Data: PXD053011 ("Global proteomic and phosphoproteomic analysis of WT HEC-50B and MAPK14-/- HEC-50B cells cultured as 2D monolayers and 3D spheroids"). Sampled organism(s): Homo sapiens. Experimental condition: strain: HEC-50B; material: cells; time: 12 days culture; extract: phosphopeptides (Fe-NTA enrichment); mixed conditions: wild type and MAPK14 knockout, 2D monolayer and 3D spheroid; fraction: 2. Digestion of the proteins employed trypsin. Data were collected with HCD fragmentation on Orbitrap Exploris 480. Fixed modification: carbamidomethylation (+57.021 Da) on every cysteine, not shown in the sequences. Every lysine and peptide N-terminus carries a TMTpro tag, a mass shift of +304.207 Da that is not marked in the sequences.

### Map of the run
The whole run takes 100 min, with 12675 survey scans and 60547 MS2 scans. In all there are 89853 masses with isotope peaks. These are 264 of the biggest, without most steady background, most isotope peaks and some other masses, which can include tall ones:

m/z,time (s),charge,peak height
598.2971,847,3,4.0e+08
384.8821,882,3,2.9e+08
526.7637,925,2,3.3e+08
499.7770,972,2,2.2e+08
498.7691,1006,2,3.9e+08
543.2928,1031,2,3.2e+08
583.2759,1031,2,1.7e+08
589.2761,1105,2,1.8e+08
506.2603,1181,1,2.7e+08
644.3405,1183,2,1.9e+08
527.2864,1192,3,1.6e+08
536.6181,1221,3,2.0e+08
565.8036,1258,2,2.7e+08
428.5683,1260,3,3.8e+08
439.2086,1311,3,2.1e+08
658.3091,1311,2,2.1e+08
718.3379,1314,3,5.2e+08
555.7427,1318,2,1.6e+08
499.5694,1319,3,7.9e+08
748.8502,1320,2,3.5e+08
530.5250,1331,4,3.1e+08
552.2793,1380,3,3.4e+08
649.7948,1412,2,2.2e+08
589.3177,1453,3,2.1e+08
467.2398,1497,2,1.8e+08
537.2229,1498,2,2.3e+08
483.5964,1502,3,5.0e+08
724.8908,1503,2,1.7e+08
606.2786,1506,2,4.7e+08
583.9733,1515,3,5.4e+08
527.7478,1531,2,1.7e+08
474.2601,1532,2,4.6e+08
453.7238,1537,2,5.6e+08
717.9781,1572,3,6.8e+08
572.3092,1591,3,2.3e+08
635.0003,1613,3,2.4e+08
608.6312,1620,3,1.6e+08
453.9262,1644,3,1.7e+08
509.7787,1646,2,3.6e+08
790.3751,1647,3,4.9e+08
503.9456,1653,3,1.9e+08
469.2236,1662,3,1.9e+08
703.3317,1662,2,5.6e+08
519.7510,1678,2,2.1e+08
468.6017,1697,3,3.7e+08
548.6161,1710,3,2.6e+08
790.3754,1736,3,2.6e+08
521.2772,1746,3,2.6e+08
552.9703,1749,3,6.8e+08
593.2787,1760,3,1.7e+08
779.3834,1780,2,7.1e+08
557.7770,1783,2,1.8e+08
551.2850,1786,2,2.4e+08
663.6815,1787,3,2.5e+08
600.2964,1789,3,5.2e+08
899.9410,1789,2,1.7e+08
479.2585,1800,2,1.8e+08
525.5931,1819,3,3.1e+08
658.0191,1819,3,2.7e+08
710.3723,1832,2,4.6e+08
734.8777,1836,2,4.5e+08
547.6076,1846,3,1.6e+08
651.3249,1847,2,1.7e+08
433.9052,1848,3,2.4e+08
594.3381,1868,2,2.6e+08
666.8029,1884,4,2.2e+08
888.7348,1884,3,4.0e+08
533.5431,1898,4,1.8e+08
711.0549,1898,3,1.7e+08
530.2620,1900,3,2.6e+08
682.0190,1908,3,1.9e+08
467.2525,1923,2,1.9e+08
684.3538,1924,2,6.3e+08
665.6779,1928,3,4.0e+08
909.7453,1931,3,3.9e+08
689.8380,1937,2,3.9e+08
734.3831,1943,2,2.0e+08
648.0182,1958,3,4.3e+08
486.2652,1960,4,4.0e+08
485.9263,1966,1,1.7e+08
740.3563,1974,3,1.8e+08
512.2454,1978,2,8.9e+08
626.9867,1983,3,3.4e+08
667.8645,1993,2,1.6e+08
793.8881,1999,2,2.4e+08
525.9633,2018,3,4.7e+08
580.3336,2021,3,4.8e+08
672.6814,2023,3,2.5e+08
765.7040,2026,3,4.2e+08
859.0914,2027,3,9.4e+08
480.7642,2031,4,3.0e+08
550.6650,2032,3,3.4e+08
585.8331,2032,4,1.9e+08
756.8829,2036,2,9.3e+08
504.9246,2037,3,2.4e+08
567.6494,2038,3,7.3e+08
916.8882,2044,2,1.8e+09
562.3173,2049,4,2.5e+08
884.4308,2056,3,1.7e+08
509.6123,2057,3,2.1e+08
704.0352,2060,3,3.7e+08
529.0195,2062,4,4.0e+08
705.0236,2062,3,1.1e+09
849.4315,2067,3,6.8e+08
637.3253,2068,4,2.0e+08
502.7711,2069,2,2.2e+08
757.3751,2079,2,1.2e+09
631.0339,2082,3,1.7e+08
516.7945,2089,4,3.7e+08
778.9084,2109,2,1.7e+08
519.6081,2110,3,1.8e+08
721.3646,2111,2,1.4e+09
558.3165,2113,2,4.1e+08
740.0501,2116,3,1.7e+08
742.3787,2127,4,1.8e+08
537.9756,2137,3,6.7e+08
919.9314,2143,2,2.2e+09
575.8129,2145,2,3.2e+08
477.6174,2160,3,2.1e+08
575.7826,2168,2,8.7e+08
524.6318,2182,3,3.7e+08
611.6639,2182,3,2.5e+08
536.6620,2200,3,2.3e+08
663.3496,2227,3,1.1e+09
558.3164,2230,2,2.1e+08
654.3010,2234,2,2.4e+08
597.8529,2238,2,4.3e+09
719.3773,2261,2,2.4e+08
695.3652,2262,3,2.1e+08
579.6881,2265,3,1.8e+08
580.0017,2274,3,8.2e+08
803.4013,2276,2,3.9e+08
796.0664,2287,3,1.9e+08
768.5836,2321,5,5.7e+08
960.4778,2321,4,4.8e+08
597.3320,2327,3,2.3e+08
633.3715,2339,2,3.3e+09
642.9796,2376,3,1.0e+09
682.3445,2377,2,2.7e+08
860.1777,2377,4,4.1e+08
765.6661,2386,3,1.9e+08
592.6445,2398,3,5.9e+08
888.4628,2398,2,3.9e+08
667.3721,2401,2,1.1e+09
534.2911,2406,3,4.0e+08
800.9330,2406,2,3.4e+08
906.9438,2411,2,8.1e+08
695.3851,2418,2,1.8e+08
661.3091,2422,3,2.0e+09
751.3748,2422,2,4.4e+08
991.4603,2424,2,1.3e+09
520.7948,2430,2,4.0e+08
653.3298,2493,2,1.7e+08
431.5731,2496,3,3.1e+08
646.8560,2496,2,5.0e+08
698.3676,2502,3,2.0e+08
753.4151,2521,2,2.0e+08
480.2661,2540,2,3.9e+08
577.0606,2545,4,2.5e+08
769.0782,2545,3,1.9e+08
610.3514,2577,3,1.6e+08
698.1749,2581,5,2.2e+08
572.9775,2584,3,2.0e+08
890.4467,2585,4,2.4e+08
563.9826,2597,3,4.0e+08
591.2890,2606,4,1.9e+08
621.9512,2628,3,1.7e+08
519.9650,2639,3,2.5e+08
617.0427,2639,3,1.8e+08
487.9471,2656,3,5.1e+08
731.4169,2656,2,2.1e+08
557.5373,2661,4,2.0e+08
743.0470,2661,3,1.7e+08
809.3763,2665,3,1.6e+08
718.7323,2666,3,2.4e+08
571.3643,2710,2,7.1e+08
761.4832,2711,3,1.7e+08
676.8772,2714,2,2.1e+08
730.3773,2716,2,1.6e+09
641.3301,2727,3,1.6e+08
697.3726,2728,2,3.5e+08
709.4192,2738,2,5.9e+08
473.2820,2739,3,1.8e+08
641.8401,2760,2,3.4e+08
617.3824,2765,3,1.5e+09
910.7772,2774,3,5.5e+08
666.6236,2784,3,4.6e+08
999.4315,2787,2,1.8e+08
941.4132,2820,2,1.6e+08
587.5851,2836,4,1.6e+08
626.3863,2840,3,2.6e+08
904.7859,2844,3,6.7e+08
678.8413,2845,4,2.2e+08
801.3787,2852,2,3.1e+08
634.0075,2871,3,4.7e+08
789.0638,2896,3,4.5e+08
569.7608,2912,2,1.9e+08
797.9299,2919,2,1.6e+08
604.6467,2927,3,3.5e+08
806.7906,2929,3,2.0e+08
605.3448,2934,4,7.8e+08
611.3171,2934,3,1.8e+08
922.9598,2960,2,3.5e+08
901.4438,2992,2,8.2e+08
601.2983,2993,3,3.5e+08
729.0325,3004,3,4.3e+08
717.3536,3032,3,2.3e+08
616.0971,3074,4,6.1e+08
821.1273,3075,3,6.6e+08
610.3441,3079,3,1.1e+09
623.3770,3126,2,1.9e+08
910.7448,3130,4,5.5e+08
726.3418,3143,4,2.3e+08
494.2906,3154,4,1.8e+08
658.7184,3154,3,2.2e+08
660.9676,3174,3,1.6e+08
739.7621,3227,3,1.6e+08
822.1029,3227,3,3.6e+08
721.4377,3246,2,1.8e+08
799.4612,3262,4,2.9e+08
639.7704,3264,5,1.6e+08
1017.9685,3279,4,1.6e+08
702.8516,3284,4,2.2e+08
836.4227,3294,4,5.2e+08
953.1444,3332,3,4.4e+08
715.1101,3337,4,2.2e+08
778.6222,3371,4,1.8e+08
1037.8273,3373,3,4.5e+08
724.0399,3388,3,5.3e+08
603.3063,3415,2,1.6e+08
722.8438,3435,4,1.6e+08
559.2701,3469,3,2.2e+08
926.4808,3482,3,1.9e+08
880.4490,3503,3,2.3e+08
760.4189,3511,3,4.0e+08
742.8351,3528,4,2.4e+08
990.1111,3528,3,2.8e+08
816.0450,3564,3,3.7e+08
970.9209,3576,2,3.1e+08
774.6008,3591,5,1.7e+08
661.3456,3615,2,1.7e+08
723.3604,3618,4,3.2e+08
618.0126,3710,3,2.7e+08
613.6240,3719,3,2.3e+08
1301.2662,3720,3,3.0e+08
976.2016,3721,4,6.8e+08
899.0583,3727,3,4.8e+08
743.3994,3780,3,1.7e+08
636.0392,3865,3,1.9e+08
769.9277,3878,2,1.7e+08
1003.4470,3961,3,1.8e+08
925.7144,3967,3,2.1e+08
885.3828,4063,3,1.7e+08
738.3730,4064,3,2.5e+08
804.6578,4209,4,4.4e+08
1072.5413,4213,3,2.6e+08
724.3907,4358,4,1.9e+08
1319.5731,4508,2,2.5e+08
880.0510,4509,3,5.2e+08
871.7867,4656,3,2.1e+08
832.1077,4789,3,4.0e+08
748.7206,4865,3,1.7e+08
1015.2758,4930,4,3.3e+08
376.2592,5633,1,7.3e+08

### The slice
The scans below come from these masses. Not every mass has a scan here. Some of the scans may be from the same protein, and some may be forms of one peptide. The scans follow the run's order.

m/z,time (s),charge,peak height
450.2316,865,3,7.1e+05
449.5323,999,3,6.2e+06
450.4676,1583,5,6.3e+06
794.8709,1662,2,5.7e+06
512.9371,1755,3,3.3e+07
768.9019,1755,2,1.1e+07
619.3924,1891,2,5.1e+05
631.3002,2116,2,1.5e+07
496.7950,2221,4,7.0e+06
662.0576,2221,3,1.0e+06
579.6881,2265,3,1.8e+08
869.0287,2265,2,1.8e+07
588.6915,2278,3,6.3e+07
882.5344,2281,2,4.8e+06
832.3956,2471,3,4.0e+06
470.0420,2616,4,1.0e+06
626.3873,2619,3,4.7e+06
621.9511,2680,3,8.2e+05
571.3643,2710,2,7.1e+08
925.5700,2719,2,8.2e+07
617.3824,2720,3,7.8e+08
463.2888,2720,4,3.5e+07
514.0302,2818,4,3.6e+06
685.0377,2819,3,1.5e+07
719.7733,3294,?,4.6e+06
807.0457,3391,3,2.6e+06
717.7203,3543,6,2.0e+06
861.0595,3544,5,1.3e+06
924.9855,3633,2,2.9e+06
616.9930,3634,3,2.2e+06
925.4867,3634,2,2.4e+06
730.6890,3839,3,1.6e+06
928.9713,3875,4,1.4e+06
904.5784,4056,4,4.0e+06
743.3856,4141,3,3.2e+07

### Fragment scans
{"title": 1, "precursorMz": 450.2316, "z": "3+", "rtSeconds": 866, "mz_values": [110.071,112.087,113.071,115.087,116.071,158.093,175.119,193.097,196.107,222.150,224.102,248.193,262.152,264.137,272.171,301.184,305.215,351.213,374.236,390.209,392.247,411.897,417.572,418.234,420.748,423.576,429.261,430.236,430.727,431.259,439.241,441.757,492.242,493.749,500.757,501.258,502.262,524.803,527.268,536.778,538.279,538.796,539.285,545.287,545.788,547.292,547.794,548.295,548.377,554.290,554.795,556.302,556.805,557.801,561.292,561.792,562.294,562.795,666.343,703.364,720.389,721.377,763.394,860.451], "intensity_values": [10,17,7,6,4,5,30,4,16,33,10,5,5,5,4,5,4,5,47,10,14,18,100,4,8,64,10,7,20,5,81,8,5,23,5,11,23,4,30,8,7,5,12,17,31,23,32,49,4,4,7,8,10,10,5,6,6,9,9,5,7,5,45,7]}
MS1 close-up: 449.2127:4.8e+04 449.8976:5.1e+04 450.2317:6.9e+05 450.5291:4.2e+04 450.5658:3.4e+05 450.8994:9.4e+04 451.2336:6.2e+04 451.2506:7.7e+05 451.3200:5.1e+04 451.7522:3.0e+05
Possible identities:
* S[Phospho]PPRHQSR | probable
Source protein: Histone RNA hairpin-binding protein (SLBP, Q14493)
Peak assignments: {"y1": 175.119, "y2": 262.152, "y3": 390.209, "y4": 527.268, "y4 2+": 264.137, "y7 2+": 439.241, "y1-NH3": 158.093, "y5-NH3": 666.343, "y6-NH3": 763.394, "y7-NH3": 860.451, "y7-H2O 2+": 430.236, "y7-NH3 2+": 430.727, "b5-H3PO4 2+": 431.259, "b7-H3PO4 2+": 538.796, "p-H3PO4 3+": 417.572, "PPR internal": 351.213, "PPRHQS internal": 703.364, "imm(H)": 110.071, "imm(R-NH3)": 112.087, "cleaved tag": 305.215}

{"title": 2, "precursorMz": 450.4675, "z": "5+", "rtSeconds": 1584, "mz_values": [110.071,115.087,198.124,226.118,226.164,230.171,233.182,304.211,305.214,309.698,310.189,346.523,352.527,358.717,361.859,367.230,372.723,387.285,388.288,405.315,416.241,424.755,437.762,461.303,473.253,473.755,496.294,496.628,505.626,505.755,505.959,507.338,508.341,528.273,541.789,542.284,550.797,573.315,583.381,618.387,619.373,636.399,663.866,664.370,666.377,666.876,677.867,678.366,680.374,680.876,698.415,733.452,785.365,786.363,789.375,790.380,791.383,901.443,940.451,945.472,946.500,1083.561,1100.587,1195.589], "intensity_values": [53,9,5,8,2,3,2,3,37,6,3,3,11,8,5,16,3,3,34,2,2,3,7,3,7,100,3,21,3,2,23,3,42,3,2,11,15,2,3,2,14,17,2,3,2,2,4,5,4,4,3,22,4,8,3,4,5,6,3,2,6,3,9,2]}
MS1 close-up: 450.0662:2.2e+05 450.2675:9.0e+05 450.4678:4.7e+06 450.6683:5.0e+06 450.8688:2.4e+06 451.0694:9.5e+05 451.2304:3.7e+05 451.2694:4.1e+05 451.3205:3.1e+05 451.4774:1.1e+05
Possible identities:
* GGR[Dimethyl]GGGGDHKPQGK | favoured
Source protein: Nucleolin (NCL, P19338), if the peptide is right
Peak assignments: {"y1 2+": 226.164, "y2": 508.341, "y3": 636.399, "y4": 733.452, "y4 2+": 367.230, "y5 2+": 583.381, "b7 2+": 416.241, "b8": 946.500, "b8 2+": 473.755, "b9": 1083.561, "b9 2+": 542.284, "b9 3+": 361.859, "b10 3+": 505.959, "y3-H2O": 618.387, "y3-NH3": 619.373, "y3-NH3 2+": 310.189, "y4-NH3 2+": 358.717, "PQ-CO internal": 198.124, "PQ internal": 226.118, "imm(H)": 110.071, "cleaved tag": 305.214}

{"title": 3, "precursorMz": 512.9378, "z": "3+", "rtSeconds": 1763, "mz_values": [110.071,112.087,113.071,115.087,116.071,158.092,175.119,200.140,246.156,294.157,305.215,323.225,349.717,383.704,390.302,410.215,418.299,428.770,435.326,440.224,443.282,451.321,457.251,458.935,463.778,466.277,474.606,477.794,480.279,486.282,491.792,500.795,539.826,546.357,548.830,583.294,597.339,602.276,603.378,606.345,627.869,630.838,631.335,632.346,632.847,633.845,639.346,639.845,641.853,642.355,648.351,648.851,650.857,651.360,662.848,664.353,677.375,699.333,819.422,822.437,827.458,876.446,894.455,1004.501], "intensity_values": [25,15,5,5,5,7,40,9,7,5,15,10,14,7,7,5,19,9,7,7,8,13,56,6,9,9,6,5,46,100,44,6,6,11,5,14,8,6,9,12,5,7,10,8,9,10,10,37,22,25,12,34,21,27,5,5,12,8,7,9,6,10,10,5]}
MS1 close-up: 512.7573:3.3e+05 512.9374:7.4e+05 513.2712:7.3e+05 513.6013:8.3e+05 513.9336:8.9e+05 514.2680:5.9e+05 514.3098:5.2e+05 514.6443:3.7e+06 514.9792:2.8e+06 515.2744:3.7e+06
Possible identities:
* LQGPRGS[Phospho]PNAR | secure
Source protein: Nucleolin (NCL, P19338)
Peak assignments: {"y1": 175.119, "y2": 246.156, "y4": 457.251, "b1": 418.299, "b2": 546.357, "b3": 603.378, "b5 2+": 428.770, "y1-NH3": 158.092, "y4-NH3": 440.224, "y6-H3PO4": 583.294, "b7-H3PO4 2+": 491.792, "b9-H3PO4 2+": 597.339, "a1": 390.302, "p-H3PO4 3+": 480.279, "imm(R-NH3)": 112.087, "cleaved tag": 305.215}

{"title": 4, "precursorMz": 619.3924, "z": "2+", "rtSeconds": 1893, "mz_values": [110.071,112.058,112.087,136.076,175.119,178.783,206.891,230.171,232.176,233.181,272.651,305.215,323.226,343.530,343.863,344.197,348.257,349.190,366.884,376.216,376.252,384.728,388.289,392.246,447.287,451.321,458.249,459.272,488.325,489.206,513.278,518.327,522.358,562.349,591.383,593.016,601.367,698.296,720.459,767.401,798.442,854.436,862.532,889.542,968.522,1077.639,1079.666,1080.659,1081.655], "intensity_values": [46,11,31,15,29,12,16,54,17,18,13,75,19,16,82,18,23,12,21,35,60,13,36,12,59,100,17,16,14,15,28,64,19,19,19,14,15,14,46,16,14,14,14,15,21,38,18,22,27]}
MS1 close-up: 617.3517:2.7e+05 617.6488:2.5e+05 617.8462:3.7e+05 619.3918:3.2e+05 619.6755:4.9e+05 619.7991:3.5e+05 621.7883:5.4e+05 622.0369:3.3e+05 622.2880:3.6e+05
Possible identities:
* AAATPAK | probable
Source protein: Nucleolin (NCL, P19338)
Peak assignments: {"y1": 451.321, "y2": 522.358, "y4": 720.459, "y6": 862.532, "b1": 376.252, "b2": 447.287, "b3": 518.327, "b4-H2O": 601.367, "a1": 348.257, "cleaved tag": 305.215}

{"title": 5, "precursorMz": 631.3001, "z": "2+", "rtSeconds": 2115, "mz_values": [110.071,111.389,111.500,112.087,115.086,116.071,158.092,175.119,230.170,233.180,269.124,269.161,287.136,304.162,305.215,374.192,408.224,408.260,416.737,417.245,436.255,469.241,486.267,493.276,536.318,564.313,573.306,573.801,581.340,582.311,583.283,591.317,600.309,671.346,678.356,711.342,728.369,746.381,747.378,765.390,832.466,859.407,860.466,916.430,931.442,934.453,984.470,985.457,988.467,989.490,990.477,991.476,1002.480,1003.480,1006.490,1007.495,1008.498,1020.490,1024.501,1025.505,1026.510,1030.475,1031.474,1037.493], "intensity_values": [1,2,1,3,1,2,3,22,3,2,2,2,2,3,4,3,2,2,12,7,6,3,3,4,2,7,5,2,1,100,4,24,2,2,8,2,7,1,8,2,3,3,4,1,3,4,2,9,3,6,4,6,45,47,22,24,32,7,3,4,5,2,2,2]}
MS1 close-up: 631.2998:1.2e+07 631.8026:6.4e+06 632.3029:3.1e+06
Possible identities:
* MGANS[Phospho]LER | secure
Source protein: Heterogeneous nuclear ribonucleoprotein M (HNRNPM, P52272)
Peak assignments: {"y1": 175.119, "y2": 304.162, "y3": 417.245, "b1": 436.255, "b2": 493.276, "b3": 564.313, "b4": 678.356, "y1-NH3": 158.092, "y2-NH3": 287.136, "y4-H3PO4": 486.267, "y5-H3PO4": 600.309, "y6-H3PO4": 671.346, "y7-H3PO4": 728.369, "b5-H3PO4": 747.378, "b6-H3PO4": 860.466, "a1": 408.260, "a3": 536.318, "p-H3PO4 2+": 582.311, "imm(R-NH3)": 112.087, "cleaved tag": 305.215}

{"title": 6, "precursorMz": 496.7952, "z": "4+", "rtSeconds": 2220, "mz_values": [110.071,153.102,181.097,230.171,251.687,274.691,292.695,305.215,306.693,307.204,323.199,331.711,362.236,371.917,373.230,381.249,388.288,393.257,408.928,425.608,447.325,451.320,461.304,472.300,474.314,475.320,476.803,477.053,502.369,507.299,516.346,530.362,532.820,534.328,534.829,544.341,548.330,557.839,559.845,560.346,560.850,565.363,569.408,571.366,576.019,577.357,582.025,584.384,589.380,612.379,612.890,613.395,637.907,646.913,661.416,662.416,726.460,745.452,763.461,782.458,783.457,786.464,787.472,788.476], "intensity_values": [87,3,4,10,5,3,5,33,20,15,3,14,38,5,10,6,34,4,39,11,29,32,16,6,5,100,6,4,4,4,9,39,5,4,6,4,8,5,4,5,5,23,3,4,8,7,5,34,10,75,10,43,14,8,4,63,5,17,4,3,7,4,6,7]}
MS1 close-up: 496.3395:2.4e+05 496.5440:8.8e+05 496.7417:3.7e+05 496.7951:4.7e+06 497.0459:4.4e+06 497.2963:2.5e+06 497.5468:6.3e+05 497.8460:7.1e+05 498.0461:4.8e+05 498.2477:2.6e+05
Possible identities:
* GIHPKT[Phospho]PNK | secure
Source protein: Histone RNA hairpin-binding protein (SLBP, Q14493)
Peak assignments: {"y1": 451.320, "y2": 565.363, "y3": 662.416, "y3 2+": 331.711, "b1": 362.236, "b2": 475.320, "b3": 612.379, "b3 2+": 306.693, "b5 2+": 571.366, "b5 3+": 381.249, "y3-NH3 2+": 323.199, "y4-H3PO4": 745.452, "y4-H3PO4 2+": 373.230, "y5-H3PO4 2+": 589.380, "y6-H3PO4 2+": 637.907, "b6-H3PO4 2+": 612.890, "b7-H3PO4 2+": 661.416, "a2": 447.325, "a3": 584.384, "p-H3PO4 4+": 472.300, "PK-CO internal": 502.369, "PK internal": 530.362, "imm(H)": 110.071, "cleaved tag": 305.215}

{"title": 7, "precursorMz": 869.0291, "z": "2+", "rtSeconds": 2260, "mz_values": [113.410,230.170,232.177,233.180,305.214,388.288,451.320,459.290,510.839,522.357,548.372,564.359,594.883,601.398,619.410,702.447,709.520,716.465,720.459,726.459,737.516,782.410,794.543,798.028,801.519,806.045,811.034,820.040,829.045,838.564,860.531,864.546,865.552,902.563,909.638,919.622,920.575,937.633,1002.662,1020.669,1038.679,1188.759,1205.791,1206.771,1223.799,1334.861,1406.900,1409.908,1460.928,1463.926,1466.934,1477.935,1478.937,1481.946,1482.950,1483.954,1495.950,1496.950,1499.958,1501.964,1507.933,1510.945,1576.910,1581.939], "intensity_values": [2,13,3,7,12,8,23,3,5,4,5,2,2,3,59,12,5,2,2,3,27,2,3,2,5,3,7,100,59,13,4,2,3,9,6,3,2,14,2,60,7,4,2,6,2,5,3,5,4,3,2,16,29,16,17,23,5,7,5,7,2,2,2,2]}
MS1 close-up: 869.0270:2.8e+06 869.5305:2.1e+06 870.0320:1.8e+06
Possible identities:
* KTVT[Phospho]PAK | secure
Source protein: Nucleolin (NCL, P19338)
Peak assignments: {"y1": 451.320, "y2": 522.357, "y3": 619.410, "b1": 737.516, "b2": 838.564, "b3": 937.633, "y3-H2O": 601.398, "y4-H3PO4": 702.447, "y4-H2O": 782.410, "y5-H3PO4": 801.519, "y6-H3PO4": 902.563, "b3-H2O": 919.622, "b4-H3PO4": 1020.669, "b4-H3PO4 2+": 510.839, "b6-H3PO4": 1188.759, "b6-H3PO4 2+": 594.883, "a1": 709.520, "a3": 909.638, "p-H3PO4 2+": 820.040, "cleaved tag": 305.214}

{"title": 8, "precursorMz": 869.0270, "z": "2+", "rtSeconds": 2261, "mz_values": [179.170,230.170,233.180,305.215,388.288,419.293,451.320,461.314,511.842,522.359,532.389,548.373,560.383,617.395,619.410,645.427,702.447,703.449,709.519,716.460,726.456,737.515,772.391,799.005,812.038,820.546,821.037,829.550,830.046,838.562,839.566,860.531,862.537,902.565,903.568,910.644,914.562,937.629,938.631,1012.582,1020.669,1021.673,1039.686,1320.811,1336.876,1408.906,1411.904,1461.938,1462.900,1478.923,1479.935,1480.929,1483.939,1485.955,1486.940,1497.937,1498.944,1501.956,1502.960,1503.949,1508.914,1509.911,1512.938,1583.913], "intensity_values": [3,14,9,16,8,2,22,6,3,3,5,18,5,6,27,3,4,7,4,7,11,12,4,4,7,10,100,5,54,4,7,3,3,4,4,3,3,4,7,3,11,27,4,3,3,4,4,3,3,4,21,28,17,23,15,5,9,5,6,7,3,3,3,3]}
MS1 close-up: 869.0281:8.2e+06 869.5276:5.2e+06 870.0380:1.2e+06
The same precursor as scan 7 and at about the same time. Shared peaks include that scan's b1, b2, b3, y1, y2 and y3.
Possible identities:
* KTVT[Phospho]PAK | secure
Source protein: Nucleolin (NCL, P19338)
Peak assignments: {"y1": 451.320, "y2": 522.359, "y3": 619.410, "b1": 737.515, "b2": 838.562, "b3": 937.629, "y4-H3PO4": 702.447, "y6-H3PO4": 902.565, "b2-H2O": 820.546, "b4-H3PO4": 1020.669, "a1": 709.519, "cleaved tag": 305.215}

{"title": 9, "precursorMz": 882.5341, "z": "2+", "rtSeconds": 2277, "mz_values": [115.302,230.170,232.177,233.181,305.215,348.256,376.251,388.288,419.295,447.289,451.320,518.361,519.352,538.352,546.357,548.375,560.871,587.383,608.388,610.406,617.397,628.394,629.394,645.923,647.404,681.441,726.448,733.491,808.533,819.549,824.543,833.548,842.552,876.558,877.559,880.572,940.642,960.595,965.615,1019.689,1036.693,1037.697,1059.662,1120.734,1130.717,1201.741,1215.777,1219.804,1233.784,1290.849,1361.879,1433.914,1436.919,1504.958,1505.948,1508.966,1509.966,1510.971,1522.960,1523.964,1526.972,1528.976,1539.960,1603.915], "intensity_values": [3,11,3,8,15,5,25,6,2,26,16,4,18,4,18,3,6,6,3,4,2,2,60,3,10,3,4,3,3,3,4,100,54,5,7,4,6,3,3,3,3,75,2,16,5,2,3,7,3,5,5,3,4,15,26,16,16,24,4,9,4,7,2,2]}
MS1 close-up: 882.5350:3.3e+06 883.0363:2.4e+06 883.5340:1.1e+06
Possible identities:
* AAVT[Phospho]PGKK | secure
Source protein: Nucleolin (NCL, P19338)
Peak assignments: {"y1": 451.320, "y3": 940.642, "y4": 1037.697, "y4 2+": 519.352, "b1": 376.251, "b2": 447.289, "b3": 546.357, "y4-H2O": 1019.689, "y5-H3PO4": 1120.734, "y5-H3PO4 2+": 560.871, "y6-H3PO4": 1219.804, "y6-H3PO4 2+": 610.406, "y7-H3PO4": 1290.849, "y7-H3PO4 2+": 645.923, "b4-H3PO4": 629.394, "b5-H3PO4": 726.448, "b7-H3PO4": 1215.777, "b7-H3PO4 2+": 608.388, "a1": 348.256, "a2": 419.295, "a3": 518.361, "p-H3PO4 2+": 833.548, "PGK internal": 587.383, "cleaved tag": 305.215}

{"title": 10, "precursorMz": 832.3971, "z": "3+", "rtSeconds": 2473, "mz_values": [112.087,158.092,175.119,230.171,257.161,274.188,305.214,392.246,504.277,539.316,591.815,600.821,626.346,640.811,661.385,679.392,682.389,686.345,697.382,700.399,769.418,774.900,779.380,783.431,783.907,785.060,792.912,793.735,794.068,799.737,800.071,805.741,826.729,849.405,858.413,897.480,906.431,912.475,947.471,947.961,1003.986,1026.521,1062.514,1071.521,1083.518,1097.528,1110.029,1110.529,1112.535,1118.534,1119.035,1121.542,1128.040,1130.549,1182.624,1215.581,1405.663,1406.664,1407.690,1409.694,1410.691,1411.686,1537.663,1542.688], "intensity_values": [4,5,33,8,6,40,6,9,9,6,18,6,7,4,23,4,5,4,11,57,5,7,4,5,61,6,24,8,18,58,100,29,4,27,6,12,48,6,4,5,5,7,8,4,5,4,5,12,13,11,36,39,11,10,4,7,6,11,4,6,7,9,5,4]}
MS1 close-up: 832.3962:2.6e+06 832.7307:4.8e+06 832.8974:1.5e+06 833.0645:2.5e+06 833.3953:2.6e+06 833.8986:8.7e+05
Possible identities:
* SFSASQSTDREGAS[Phospho]PVTEVR | secure
Source protein: Zinc finger and BTB domain-containing protein 21 (ZBTB21, Q9ULJ3)
Peak assignments: {"y1": 175.119, "y2": 274.188, "y4": 504.277, "y6": 700.399, "b1": 392.246, "b2": 539.316, "b3": 626.346, "b4": 697.382, "b6": 912.475, "b9": 1215.581, "b10 2+": 686.345, "b12 2+": 779.380, "y1-NH3": 158.092, "y2-NH3": 257.161, "y6-H2O": 682.389, "y7-H3PO4": 769.418, "y9-H3PO4": 897.480, "y10-H3PO4": 1026.521, "y11-H3PO4": 1182.624, "y11-H3PO4 2+": 591.815, "b14-H3PO4 2+": 849.405, "b16-H3PO4 2+": 947.471, "b18-H3PO4 2+": 1062.514, "p-H3PO4 3+": 799.737, "imm(R-NH3)": 112.087, "cleaved tag": 305.214, "p-H3PO4 3+ iso1": 800.071}

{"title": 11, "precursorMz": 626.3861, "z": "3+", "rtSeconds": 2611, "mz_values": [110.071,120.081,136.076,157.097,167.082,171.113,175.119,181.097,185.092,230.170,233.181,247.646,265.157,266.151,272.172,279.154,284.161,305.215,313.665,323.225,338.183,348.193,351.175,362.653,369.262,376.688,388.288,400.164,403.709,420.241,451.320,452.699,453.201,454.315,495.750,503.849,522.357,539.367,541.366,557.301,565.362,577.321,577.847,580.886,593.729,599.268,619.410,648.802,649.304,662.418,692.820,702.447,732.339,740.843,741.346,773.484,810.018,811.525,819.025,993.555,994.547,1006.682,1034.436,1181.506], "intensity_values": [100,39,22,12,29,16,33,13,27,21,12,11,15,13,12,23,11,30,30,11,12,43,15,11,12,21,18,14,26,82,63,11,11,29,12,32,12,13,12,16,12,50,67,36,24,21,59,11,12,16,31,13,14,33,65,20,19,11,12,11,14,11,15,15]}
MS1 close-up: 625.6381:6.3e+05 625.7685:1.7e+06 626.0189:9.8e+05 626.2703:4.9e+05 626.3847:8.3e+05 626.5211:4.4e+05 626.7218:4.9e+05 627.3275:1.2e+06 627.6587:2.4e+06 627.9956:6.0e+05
Possible identities:
* KVAVAT[Phospho]PAK | secure
Source protein: Nucleolin (NCL, P19338)
Peak assignments: {"y1": 451.320, "y2": 522.357, "y3": 619.410, "b1 2+": 369.262, "b3 2+": 454.315, "b4": 1006.682, "b4 2+": 503.849, "b5 2+": 539.367, "y4-H3PO4": 702.447, "y5-H3PO4": 773.484, "b6-H3PO4 2+": 580.886, "p-H3PO4 3+": 593.729, "cleaved tag": 305.215}

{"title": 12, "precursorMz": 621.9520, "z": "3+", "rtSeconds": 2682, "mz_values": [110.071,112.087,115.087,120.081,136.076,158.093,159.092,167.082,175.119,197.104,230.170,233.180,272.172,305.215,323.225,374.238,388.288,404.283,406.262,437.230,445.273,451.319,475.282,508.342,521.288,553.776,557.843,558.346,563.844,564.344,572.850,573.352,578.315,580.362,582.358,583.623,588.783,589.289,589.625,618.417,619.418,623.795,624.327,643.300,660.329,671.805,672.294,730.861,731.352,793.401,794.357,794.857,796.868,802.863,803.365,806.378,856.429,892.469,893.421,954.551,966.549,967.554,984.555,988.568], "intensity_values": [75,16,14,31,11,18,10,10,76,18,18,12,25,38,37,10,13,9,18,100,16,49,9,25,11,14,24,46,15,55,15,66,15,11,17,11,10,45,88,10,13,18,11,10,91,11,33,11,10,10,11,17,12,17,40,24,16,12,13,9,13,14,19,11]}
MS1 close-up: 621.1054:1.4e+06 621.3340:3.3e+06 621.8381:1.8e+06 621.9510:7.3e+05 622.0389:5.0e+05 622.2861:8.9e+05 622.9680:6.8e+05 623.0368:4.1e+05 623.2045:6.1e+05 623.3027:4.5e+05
Possible identities:
* TDS[Phospho]TSDGRPAWMR | probable
Source protein: Cytoplasmic dynein 1 heavy chain 1 (DYNC1H1, Q14204)
Peak assignments: {"y1": 175.119, "y5": 660.329, "y7 2+": 437.230, "y10 2+": 588.783, "b1": 406.262, "b2": 521.288, "y1-NH3": 158.093, "y5-NH3": 643.300, "y7-NH3": 856.429, "b6-H3PO4": 893.421, "b8-H3PO4 2+": 553.776, "b11-H3PO4 2+": 730.861, "p-H3PO4 3+": 589.289, "imm(R-NH3)": 112.087, "imm(W)": 159.092, "cleaved tag": 305.215, "p-H3PO4 3+ iso1": 589.625}

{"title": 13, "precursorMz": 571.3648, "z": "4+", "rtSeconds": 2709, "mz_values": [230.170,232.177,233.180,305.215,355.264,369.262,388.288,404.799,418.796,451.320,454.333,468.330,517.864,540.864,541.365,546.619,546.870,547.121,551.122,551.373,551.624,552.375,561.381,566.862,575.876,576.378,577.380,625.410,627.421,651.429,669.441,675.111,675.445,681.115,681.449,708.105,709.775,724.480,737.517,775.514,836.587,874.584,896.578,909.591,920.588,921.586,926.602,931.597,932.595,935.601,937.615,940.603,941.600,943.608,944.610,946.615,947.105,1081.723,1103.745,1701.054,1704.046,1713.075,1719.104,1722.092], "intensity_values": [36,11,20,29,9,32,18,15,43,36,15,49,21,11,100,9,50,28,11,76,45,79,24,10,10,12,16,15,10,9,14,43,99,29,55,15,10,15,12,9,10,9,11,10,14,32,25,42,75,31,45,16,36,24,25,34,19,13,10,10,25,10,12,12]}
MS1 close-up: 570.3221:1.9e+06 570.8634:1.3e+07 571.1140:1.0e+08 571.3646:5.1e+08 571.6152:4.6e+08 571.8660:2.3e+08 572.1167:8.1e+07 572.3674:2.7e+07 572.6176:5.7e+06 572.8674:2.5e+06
Possible identities:
* KVVVS[Phospho]PTKK | secure
Source protein: Nucleolin (NCL, P19338)
Peak assignments: {"y1": 451.320, "y4": 1081.723, "y4 2+": 541.365, "b1": 737.517, "b1 2+": 369.262, "b2": 836.587, "b2 2+": 418.796, "b3 2+": 468.330, "b4 2+": 517.864, "y5-H3PO4 2+": 575.876, "y6-H3PO4 2+": 625.410, "y8-H3PO4 2+": 724.480, "b5-H3PO4": 1103.745, "b5-H3PO4 2+": 552.375, "b7-H3PO4 2+": 651.429, "p-H3PO4 4+": 546.870, "p-H2O 4+": 566.862, "cleaved tag": 305.215, "p-H3PO4 4+ iso1": 547.121, "y5-H3PO4 2+ iso1": 576.378}

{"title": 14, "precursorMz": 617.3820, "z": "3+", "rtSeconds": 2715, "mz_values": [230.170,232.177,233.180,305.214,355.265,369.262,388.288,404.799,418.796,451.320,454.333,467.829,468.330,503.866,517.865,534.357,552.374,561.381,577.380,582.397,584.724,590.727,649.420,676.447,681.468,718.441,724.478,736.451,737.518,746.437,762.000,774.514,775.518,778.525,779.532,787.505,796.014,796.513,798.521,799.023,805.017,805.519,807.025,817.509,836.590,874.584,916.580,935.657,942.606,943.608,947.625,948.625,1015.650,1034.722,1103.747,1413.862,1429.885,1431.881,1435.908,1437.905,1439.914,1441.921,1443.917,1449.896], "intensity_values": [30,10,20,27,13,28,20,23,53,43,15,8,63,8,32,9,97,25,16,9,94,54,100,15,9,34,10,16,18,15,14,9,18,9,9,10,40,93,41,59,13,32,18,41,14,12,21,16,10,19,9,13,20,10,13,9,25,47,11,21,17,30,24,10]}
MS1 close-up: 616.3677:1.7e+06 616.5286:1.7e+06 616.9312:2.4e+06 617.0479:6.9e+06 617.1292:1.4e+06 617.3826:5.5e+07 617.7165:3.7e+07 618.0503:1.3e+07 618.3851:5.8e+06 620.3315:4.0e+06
Compared with scan 13, the neutral mass is about 432.31 Da lighter. The peaks in common include scan 13's b1, b1 2+, b2, b2 2+, b3 2+, b4 2+ and y1. Shifted by that mass: scan 13's y4 to 649.420 (y3 here).
Possible identities:
* KVVVS[Phospho]PTK | secure
Source protein: Nucleolin (NCL, P19338)
Peak assignments: {"y1": 451.320, "y3": 649.420, "b1": 737.518, "b1 2+": 369.262, "b2": 836.590, "b2 2+": 418.796, "b3": 935.657, "b3 2+": 468.330, "b4": 1034.722, "b4 2+": 517.865, "y2-H2O": 534.357, "y4-H3PO4": 718.441, "y5-H3PO4": 817.509, "y6-H3PO4": 916.580, "y7-H3PO4": 1015.650, "b5-H3PO4": 1103.747, "p-H3PO4 3+": 584.724, "cleaved tag": 305.214}

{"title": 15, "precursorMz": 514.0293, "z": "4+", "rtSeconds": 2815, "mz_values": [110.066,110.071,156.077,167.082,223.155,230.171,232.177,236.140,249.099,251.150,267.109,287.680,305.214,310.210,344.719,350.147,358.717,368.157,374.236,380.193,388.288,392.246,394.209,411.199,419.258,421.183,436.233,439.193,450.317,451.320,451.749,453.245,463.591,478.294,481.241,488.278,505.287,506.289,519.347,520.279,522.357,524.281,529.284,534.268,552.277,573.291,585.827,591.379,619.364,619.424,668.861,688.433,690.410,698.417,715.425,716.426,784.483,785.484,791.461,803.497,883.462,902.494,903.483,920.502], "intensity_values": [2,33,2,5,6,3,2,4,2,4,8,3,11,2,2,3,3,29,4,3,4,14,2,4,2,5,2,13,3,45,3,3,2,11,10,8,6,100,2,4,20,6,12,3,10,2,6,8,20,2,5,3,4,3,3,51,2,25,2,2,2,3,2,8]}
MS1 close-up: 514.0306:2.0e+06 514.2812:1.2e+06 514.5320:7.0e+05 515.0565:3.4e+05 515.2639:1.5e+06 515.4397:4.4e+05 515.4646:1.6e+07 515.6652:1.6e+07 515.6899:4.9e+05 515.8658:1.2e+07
Possible identities:
* SNIATEHIPS[Phospho]PAK | secure
Source protein: Hydroxymethylglutaryl-CoA synthase, cytoplasmic (HMGCS1, Q01581)
Peak assignments: {"y1": 451.320, "y2": 522.357, "y3 2+": 310.210, "y5": 883.462, "b1": 392.246, "b2": 506.289, "b4": 690.410, "b5": 791.461, "b6": 920.502, "b7 2+": 529.284, "b8 2+": 585.827, "y4-H3PO4": 688.433, "y4-H3PO4 2+": 344.719, "y5-H3PO4": 785.484, "b2-H2O": 488.278, "b6-H2O": 902.494, "b6-NH3": 903.483, "b7-H2O 2+": 520.279, "b10-H3PO4 2+": 668.861, "a2": 478.294, "a3": 591.379, "HI-CO internal": 223.155, "EH-H2O internal": 249.099, "HI internal": 251.150, "EH internal": 267.109, "TEH-H2O internal": 350.147, "TEH internal": 368.157, "EHI internal": 380.193, "ATEH internal": 439.193, "TEHI internal": 481.241, "imm(H)": 110.071, "cleaved tag": 305.214}

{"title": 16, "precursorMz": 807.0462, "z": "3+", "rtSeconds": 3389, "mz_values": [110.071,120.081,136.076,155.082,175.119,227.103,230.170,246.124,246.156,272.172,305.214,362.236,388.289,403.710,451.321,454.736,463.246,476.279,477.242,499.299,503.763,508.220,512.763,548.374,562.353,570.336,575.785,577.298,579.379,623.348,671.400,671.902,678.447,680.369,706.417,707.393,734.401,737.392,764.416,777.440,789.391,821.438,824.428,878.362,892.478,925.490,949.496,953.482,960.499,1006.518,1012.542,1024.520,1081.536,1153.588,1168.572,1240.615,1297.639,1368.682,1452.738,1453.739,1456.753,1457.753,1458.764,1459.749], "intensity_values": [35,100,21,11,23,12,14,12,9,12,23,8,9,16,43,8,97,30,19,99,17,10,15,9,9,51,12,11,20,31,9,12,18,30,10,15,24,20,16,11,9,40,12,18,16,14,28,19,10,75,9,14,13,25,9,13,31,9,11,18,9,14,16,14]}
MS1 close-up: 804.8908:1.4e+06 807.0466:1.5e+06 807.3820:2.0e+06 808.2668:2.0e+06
Possible identities:
* GNFGGS[Phospho]FAGSFGGAGGHAPGVAR | secure
Source protein: Heterogeneous nuclear ribonucleoprotein M (HNRNPM, P52272)
Peak assignments: {"y1": 175.119, "y2": 246.156, "y5": 499.299, "y6": 570.336, "y7": 707.393, "y8": 764.416, "y9": 821.438, "y10": 892.478, "y11": 949.496, "y12": 1006.518, "y12 2+": 503.763, "y13": 1153.588, "y13 2+": 577.298, "y14": 1240.615, "y15": 1297.639, "y16": 1368.682, "b1": 362.236, "b2": 476.279, "b3": 623.348, "b4": 680.369, "b5": 737.392, "b7-H3PO4": 953.482, "b8-H3PO4": 1024.520, "b9-H3PO4": 1081.536, "b10-H3PO4": 1168.572, "PG internal": 155.082, "imm(H)": 110.071, "imm(F)": 120.081, "cleaved tag": 305.214}

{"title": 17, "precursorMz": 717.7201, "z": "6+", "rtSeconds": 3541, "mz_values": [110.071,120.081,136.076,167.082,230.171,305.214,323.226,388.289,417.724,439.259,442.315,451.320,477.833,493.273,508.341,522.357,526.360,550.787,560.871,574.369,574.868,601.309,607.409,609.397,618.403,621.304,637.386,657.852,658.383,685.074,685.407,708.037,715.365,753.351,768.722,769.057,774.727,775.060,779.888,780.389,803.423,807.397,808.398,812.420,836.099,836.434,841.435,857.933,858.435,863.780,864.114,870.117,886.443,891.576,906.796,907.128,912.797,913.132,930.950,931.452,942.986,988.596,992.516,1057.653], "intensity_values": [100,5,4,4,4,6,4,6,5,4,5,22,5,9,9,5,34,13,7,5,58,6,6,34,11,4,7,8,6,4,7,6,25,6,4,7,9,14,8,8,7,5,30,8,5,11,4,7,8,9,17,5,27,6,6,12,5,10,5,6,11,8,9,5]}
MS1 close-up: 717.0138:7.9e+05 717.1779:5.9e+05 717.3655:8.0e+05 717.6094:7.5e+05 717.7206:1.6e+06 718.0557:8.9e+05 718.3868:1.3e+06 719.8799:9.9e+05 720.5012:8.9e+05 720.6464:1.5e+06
Possible identities:
* RPTPNDDTLDEGVGLVHSNIATEHIPS[Phospho]PAKK | probable
Source protein: Hydroxymethylglutaryl-CoA synthase, cytoplasmic (HMGCS1, Q01581)
Peak assignments: {"y1": 451.320, "y2 2+": 442.315, "y3 2+": 477.833, "y4 2+": 526.360, "y6 2+": 658.383, "y6 3+": 439.259, "b6 2+": 493.273, "b7 2+": 550.787, "b8 2+": 601.309, "b9 2+": 657.852, "b10 2+": 715.365, "b11 2+": 779.888, "b12 2+": 808.398, "b13 2+": 857.933, "b14 2+": 886.443, "b15 2+": 942.986, "b16 2+": 992.516, "b19 3+": 774.727, "b20 3+": 812.420, "b21 3+": 836.099, "b23 3+": 912.797, "y5-H3PO4 2+": 560.871, "y6-H3PO4 2+": 609.397, "imm(H)": 110.071, "cleaved tag": 305.214, "b19 3+ iso1": 775.060, "b11 2+ iso1": 780.389, "b21 3+ iso1": 836.434, "b13 2+ iso1": 858.435, "b23 3+ iso1": 913.132}

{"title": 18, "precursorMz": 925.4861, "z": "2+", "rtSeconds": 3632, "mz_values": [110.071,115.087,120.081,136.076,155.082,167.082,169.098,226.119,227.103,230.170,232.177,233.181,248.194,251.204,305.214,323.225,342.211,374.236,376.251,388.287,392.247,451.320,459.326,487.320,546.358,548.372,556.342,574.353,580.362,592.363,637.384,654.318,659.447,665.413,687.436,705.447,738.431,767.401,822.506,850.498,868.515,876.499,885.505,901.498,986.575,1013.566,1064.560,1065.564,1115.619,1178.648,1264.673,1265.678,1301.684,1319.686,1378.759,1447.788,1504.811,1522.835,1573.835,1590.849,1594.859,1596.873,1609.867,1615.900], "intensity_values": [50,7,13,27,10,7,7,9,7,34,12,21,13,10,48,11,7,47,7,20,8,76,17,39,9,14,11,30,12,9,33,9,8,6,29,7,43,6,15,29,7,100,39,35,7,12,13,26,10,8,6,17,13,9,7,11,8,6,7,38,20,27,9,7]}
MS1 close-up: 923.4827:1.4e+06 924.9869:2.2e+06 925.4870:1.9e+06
Possible identities:
* S[Phospho]ISLYYTGEK via the M+1 peak | secure
Source protein: Nucleolin (NCL, P19338)
Peak assignments: {"y1": 451.320, "y2": 580.362, "y3": 637.384, "y4": 738.431, "y5": 901.498, "y6": 1064.560, "y8": 1264.673, "b2-H3PO4": 487.320, "b3-H3PO4": 574.353, "b3-H2O": 654.318, "b4-H3PO4": 687.436, "b4-H2O": 767.401, "b5-H3PO4": 850.498, "b6-H3PO4": 1013.566, "imm(Y)": 136.076, "cleaved tag": 305.214, "y6 iso1": 1065.564, "y8 iso1": 1265.678}

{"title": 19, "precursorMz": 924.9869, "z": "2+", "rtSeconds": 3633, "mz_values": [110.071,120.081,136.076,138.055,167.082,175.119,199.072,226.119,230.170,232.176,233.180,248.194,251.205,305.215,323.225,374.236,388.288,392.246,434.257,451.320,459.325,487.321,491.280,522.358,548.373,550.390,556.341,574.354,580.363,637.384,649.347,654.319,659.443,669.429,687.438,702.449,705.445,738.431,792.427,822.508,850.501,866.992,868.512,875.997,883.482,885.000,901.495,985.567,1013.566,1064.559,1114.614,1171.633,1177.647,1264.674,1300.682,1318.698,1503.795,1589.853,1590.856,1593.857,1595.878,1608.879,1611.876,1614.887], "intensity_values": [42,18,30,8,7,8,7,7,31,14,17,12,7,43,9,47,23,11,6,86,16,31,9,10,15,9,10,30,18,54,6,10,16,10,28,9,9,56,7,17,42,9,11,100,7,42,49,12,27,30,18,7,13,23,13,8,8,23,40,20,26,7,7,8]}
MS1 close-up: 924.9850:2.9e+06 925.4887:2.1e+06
Possible identities:
* S[Phospho]ISLYYTGEK | secure
Source protein: Nucleolin (NCL, P19338)
Peak assignments: {"y1": 451.320, "y2": 580.363, "y3": 637.384, "y4": 738.431, "y5": 901.495, "y6": 1064.559, "y7": 1177.647, "y8": 1264.674, "y5-H2O": 883.482, "b2-H3PO4": 487.321, "b3-H3PO4": 574.354, "b3-H2O": 654.319, "b4-H3PO4": 687.438, "b5-H3PO4": 850.501, "b6-H3PO4": 1013.566, "b7-H3PO4": 1114.614, "b8-H3PO4": 1171.633, "b9-H3PO4": 1300.682, "p-H3PO4 2+": 875.997, "imm(Y)": 136.076, "cleaved tag": 305.215}

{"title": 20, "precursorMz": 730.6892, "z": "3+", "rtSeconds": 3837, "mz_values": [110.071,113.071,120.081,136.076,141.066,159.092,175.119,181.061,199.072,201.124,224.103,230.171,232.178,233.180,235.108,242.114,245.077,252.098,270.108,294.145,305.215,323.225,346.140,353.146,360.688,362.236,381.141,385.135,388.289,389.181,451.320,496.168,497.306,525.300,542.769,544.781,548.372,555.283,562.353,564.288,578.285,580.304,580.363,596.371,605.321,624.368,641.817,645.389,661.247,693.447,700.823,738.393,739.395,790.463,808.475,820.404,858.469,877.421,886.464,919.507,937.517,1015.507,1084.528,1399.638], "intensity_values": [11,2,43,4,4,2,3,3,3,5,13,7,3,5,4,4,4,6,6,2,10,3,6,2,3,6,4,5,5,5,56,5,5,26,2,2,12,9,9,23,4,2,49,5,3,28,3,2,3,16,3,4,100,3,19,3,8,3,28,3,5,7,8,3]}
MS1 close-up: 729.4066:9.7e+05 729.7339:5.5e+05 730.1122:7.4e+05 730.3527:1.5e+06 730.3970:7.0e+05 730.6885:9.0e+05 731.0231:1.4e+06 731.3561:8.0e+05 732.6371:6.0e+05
Possible identities:
* GYVDFES[Phospho]AEDLEK | secure
Source protein: Nucleolin (NCL, P19338)
Peak assignments: {"y1": 451.320, "y2": 580.363, "y3": 693.447, "y4": 808.475, "y5": 937.517, "b1": 362.236, "b2": 525.300, "b3": 624.368, "b4": 739.395, "b5": 886.464, "b6": 1015.507, "y2-H2O": 562.353, "y4-H2O": 790.463, "y5-H2O": 919.507, "b7-H3PO4": 1084.528, "b10-H3PO4": 1399.638, "a2": 497.306, "a3": 596.371, "a5": 858.469, "ED internal": 245.077, "imm(F)": 120.081, "imm(Y)": 136.076, "cleaved tag": 305.215}

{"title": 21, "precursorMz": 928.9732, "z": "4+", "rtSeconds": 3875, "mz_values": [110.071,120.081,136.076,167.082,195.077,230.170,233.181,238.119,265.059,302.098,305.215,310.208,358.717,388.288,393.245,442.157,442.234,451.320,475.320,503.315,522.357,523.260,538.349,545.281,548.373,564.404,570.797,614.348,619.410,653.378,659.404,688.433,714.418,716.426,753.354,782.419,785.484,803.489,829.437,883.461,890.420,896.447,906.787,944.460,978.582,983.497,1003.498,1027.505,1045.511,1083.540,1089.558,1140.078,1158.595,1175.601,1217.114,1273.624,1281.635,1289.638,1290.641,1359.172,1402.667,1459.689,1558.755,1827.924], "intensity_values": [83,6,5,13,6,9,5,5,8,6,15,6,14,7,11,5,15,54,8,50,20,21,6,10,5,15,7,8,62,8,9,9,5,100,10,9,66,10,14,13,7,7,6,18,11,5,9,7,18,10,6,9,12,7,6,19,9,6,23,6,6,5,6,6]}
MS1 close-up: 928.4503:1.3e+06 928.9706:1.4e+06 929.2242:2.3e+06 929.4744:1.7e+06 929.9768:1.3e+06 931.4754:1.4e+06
Compared with scan 15, this peptide measures about 1659.78 Da heavier. Recurring here: that scan's y1, y2, y3 2+ and y5. Shifted by that mass, divided by the ion's charge: that scan's b7 2+ to 1359.172 (b23 2+ here).
Possible identities:
* PTPNDDTLDEGVGLVHSNIATEHIPS[Phospho]PAK | secure
Source protein: Hydroxymethylglutaryl-CoA synthase, cytoplasmic (HMGCS1, Q01581)
Peak assignments: {"y1": 451.320, "y2": 522.357, "y3": 619.410, "y3 2+": 310.208, "y5": 883.461, "y5 2+": 442.234, "b2": 503.315, "b5": 829.437, "b6": 944.460, "b7": 1045.511, "b8": 1158.595, "b9": 1273.624, "b10": 1402.667, "b11": 1459.689, "b12": 1558.755, "b15": 1827.924, "b18 2+": 1083.540, "b19 2+": 1140.078, "b20 2+": 1175.601, "b22 2+": 1290.641, "b23 2+": 1359.172, "y4-H3PO4": 688.433, "y5-H3PO4": 785.484, "y5-H3PO4 2+": 393.245, "b7-H2O": 1027.505, "b21-H2O 2+": 1217.114, "b22-H2O 2+": 1281.635, "a2": 475.320, "PS[Phospho] internal": 265.059, "DEG internal": 302.098, "PNDD internal": 442.157, "imm(H)": 110.071, "cleaved tag": 305.215}

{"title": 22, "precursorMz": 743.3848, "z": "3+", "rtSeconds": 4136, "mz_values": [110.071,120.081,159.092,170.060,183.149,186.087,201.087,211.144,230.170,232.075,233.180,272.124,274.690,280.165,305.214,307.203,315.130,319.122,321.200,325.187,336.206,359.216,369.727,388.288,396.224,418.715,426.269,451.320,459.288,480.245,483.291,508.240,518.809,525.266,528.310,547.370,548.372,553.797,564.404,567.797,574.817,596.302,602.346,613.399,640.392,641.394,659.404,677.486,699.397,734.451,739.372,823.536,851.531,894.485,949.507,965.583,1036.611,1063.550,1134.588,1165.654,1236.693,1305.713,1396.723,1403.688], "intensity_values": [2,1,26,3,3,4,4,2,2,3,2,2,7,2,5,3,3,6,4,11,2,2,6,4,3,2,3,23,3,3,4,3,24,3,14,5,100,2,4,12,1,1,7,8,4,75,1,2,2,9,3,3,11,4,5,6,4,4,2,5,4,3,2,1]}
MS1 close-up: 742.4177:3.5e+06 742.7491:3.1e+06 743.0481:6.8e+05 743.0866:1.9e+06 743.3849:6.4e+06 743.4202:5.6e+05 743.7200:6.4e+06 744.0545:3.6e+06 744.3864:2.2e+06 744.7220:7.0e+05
Possible identities:
* PGS[Phospho]LPLNAEACWPK | secure
Source protein: Hydroxymethylglutaryl-CoA synthase, cytoplasmic (HMGCS1, Q01581)
Peak assignments: {"y1": 451.320, "y2": 548.372, "y2 2+": 274.690, "y3": 734.451, "y4": 894.485, "b2": 459.288, "b4": 739.372, "b6": 949.507, "b7": 1063.550, "b8": 1134.588, "y3-NH3 2+": 359.216, "b3-H3PO4": 528.310, "b4-H3PO4": 641.394, "b6-H3PO4": 851.531, "b7-H3PO4": 965.583, "b8-H3PO4": 1036.611, "b9-H3PO4": 1165.654, "b10-H3PO4": 1236.693, "b11-H3PO4": 1396.723, "LP-CO internal": 183.149, "NA internal": 186.087, "AE internal": 201.087, "LP internal": 211.144, "AC internal": 232.075, "AEA internal": 272.124, "NAE internal": 315.130, "PLN internal": 325.187, "PLNA internal": 396.224, "PLNAE internal": 525.266, "PLNAEA internal": 596.302, "imm(W)": 159.092, "cleaved tag": 305.214}

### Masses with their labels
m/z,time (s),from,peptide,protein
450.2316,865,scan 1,S[Phospho]PPRHQSR,SLBP
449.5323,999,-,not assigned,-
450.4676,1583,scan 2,GGR[Dimethyl]GGGGDHKPQGK (uncertain),"NCL, if the peptide is right"
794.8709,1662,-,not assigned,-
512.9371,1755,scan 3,LQGPRGS[Phospho]PNAR,NCL
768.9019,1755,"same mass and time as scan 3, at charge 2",LQGPRGS[Phospho]PNAR,NCL
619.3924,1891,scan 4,AAATPAK,NCL
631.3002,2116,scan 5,MGANS[Phospho]LER,HNRNPM
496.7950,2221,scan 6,GIHPKT[Phospho]PNK,SLBP
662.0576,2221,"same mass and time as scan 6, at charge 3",GIHPKT[Phospho]PNK,SLBP
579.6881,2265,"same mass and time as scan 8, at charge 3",KTVT[Phospho]PAK,NCL
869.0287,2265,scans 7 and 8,KTVT[Phospho]PAK,NCL
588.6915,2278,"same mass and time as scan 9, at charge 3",AAVT[Phospho]PGKK,NCL
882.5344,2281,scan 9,AAVT[Phospho]PGKK,NCL
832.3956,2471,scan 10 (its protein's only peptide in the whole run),SFSASQSTDREGAS[Phospho]PVTEVR,ZBTB21 (rests on one peptide)
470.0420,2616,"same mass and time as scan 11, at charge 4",KVAVAT[Phospho]PAK,NCL
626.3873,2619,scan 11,KVAVAT[Phospho]PAK,NCL
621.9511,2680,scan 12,TDS[Phospho]TSDGRPAWMR,DYNC1H1
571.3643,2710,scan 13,KVVVS[Phospho]PTKK,NCL
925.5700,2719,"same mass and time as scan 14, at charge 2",KVVVS[Phospho]PTK,NCL
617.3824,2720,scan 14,KVVVS[Phospho]PTK,NCL
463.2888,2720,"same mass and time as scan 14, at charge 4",KVVVS[Phospho]PTK,NCL
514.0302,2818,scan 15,SNIATEHIPS[Phospho]PAK,HMGCS1
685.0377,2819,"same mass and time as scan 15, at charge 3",SNIATEHIPS[Phospho]PAK,HMGCS1
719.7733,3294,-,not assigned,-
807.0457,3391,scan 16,GNFGGS[Phospho]FAGSFGGAGGHAPGVAR,HNRNPM
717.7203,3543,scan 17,RPTPNDDTLDEGVGLVHSNIATEHIPS[Phospho]PAKK,HMGCS1
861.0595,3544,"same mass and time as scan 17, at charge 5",RPTPNDDTLDEGVGLVHSNIATEHIPS[Phospho]PAKK,HMGCS1
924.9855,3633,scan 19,S[Phospho]ISLYYTGEK,NCL
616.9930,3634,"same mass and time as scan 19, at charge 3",S[Phospho]ISLYYTGEK,NCL
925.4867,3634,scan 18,S[Phospho]ISLYYTGEK via the M+1 peak,NCL
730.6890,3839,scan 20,GYVDFES[Phospho]AEDLEK,NCL
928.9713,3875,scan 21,PTPNDDTLDEGVGLVHSNIATEHIPS[Phospho]PAK,HMGCS1
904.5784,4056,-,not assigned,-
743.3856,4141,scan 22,PGS[Phospho]LPLNAEACWPK,HMGCS1

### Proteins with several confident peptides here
- Scans 1 and 6: 2 peptides of Histone RNA hairpin-binding protein (SLBP, Q14493). These scans cover residues 7-14 and 166-174 of its 270 residues.
- Scans 3, 4, 7, 8, 9, 11, 13, 14, 18, 19 and 20: 9 peptides of Nucleolin (NCL, P19338). These scans cover residues 63-79, 81-102, 350-362, 458-467 and 557-567 of its 710 residues. Scan 2 may belong here too.
- Scans 5 and 16: 2 peptides of Heterogeneous nuclear ribonucleoprotein M (HNRNPM, P52272). These scans cover residues 571-578 and 628-650 of its 730 residues.
- Scans 15, 17, 21 and 22: 4 peptides of Hydroxymethylglutaryl-CoA synthase, cytoplasmic (HMGCS1, Q01581). These scans cover residues 2-15 and 469-499 of its 520 residues.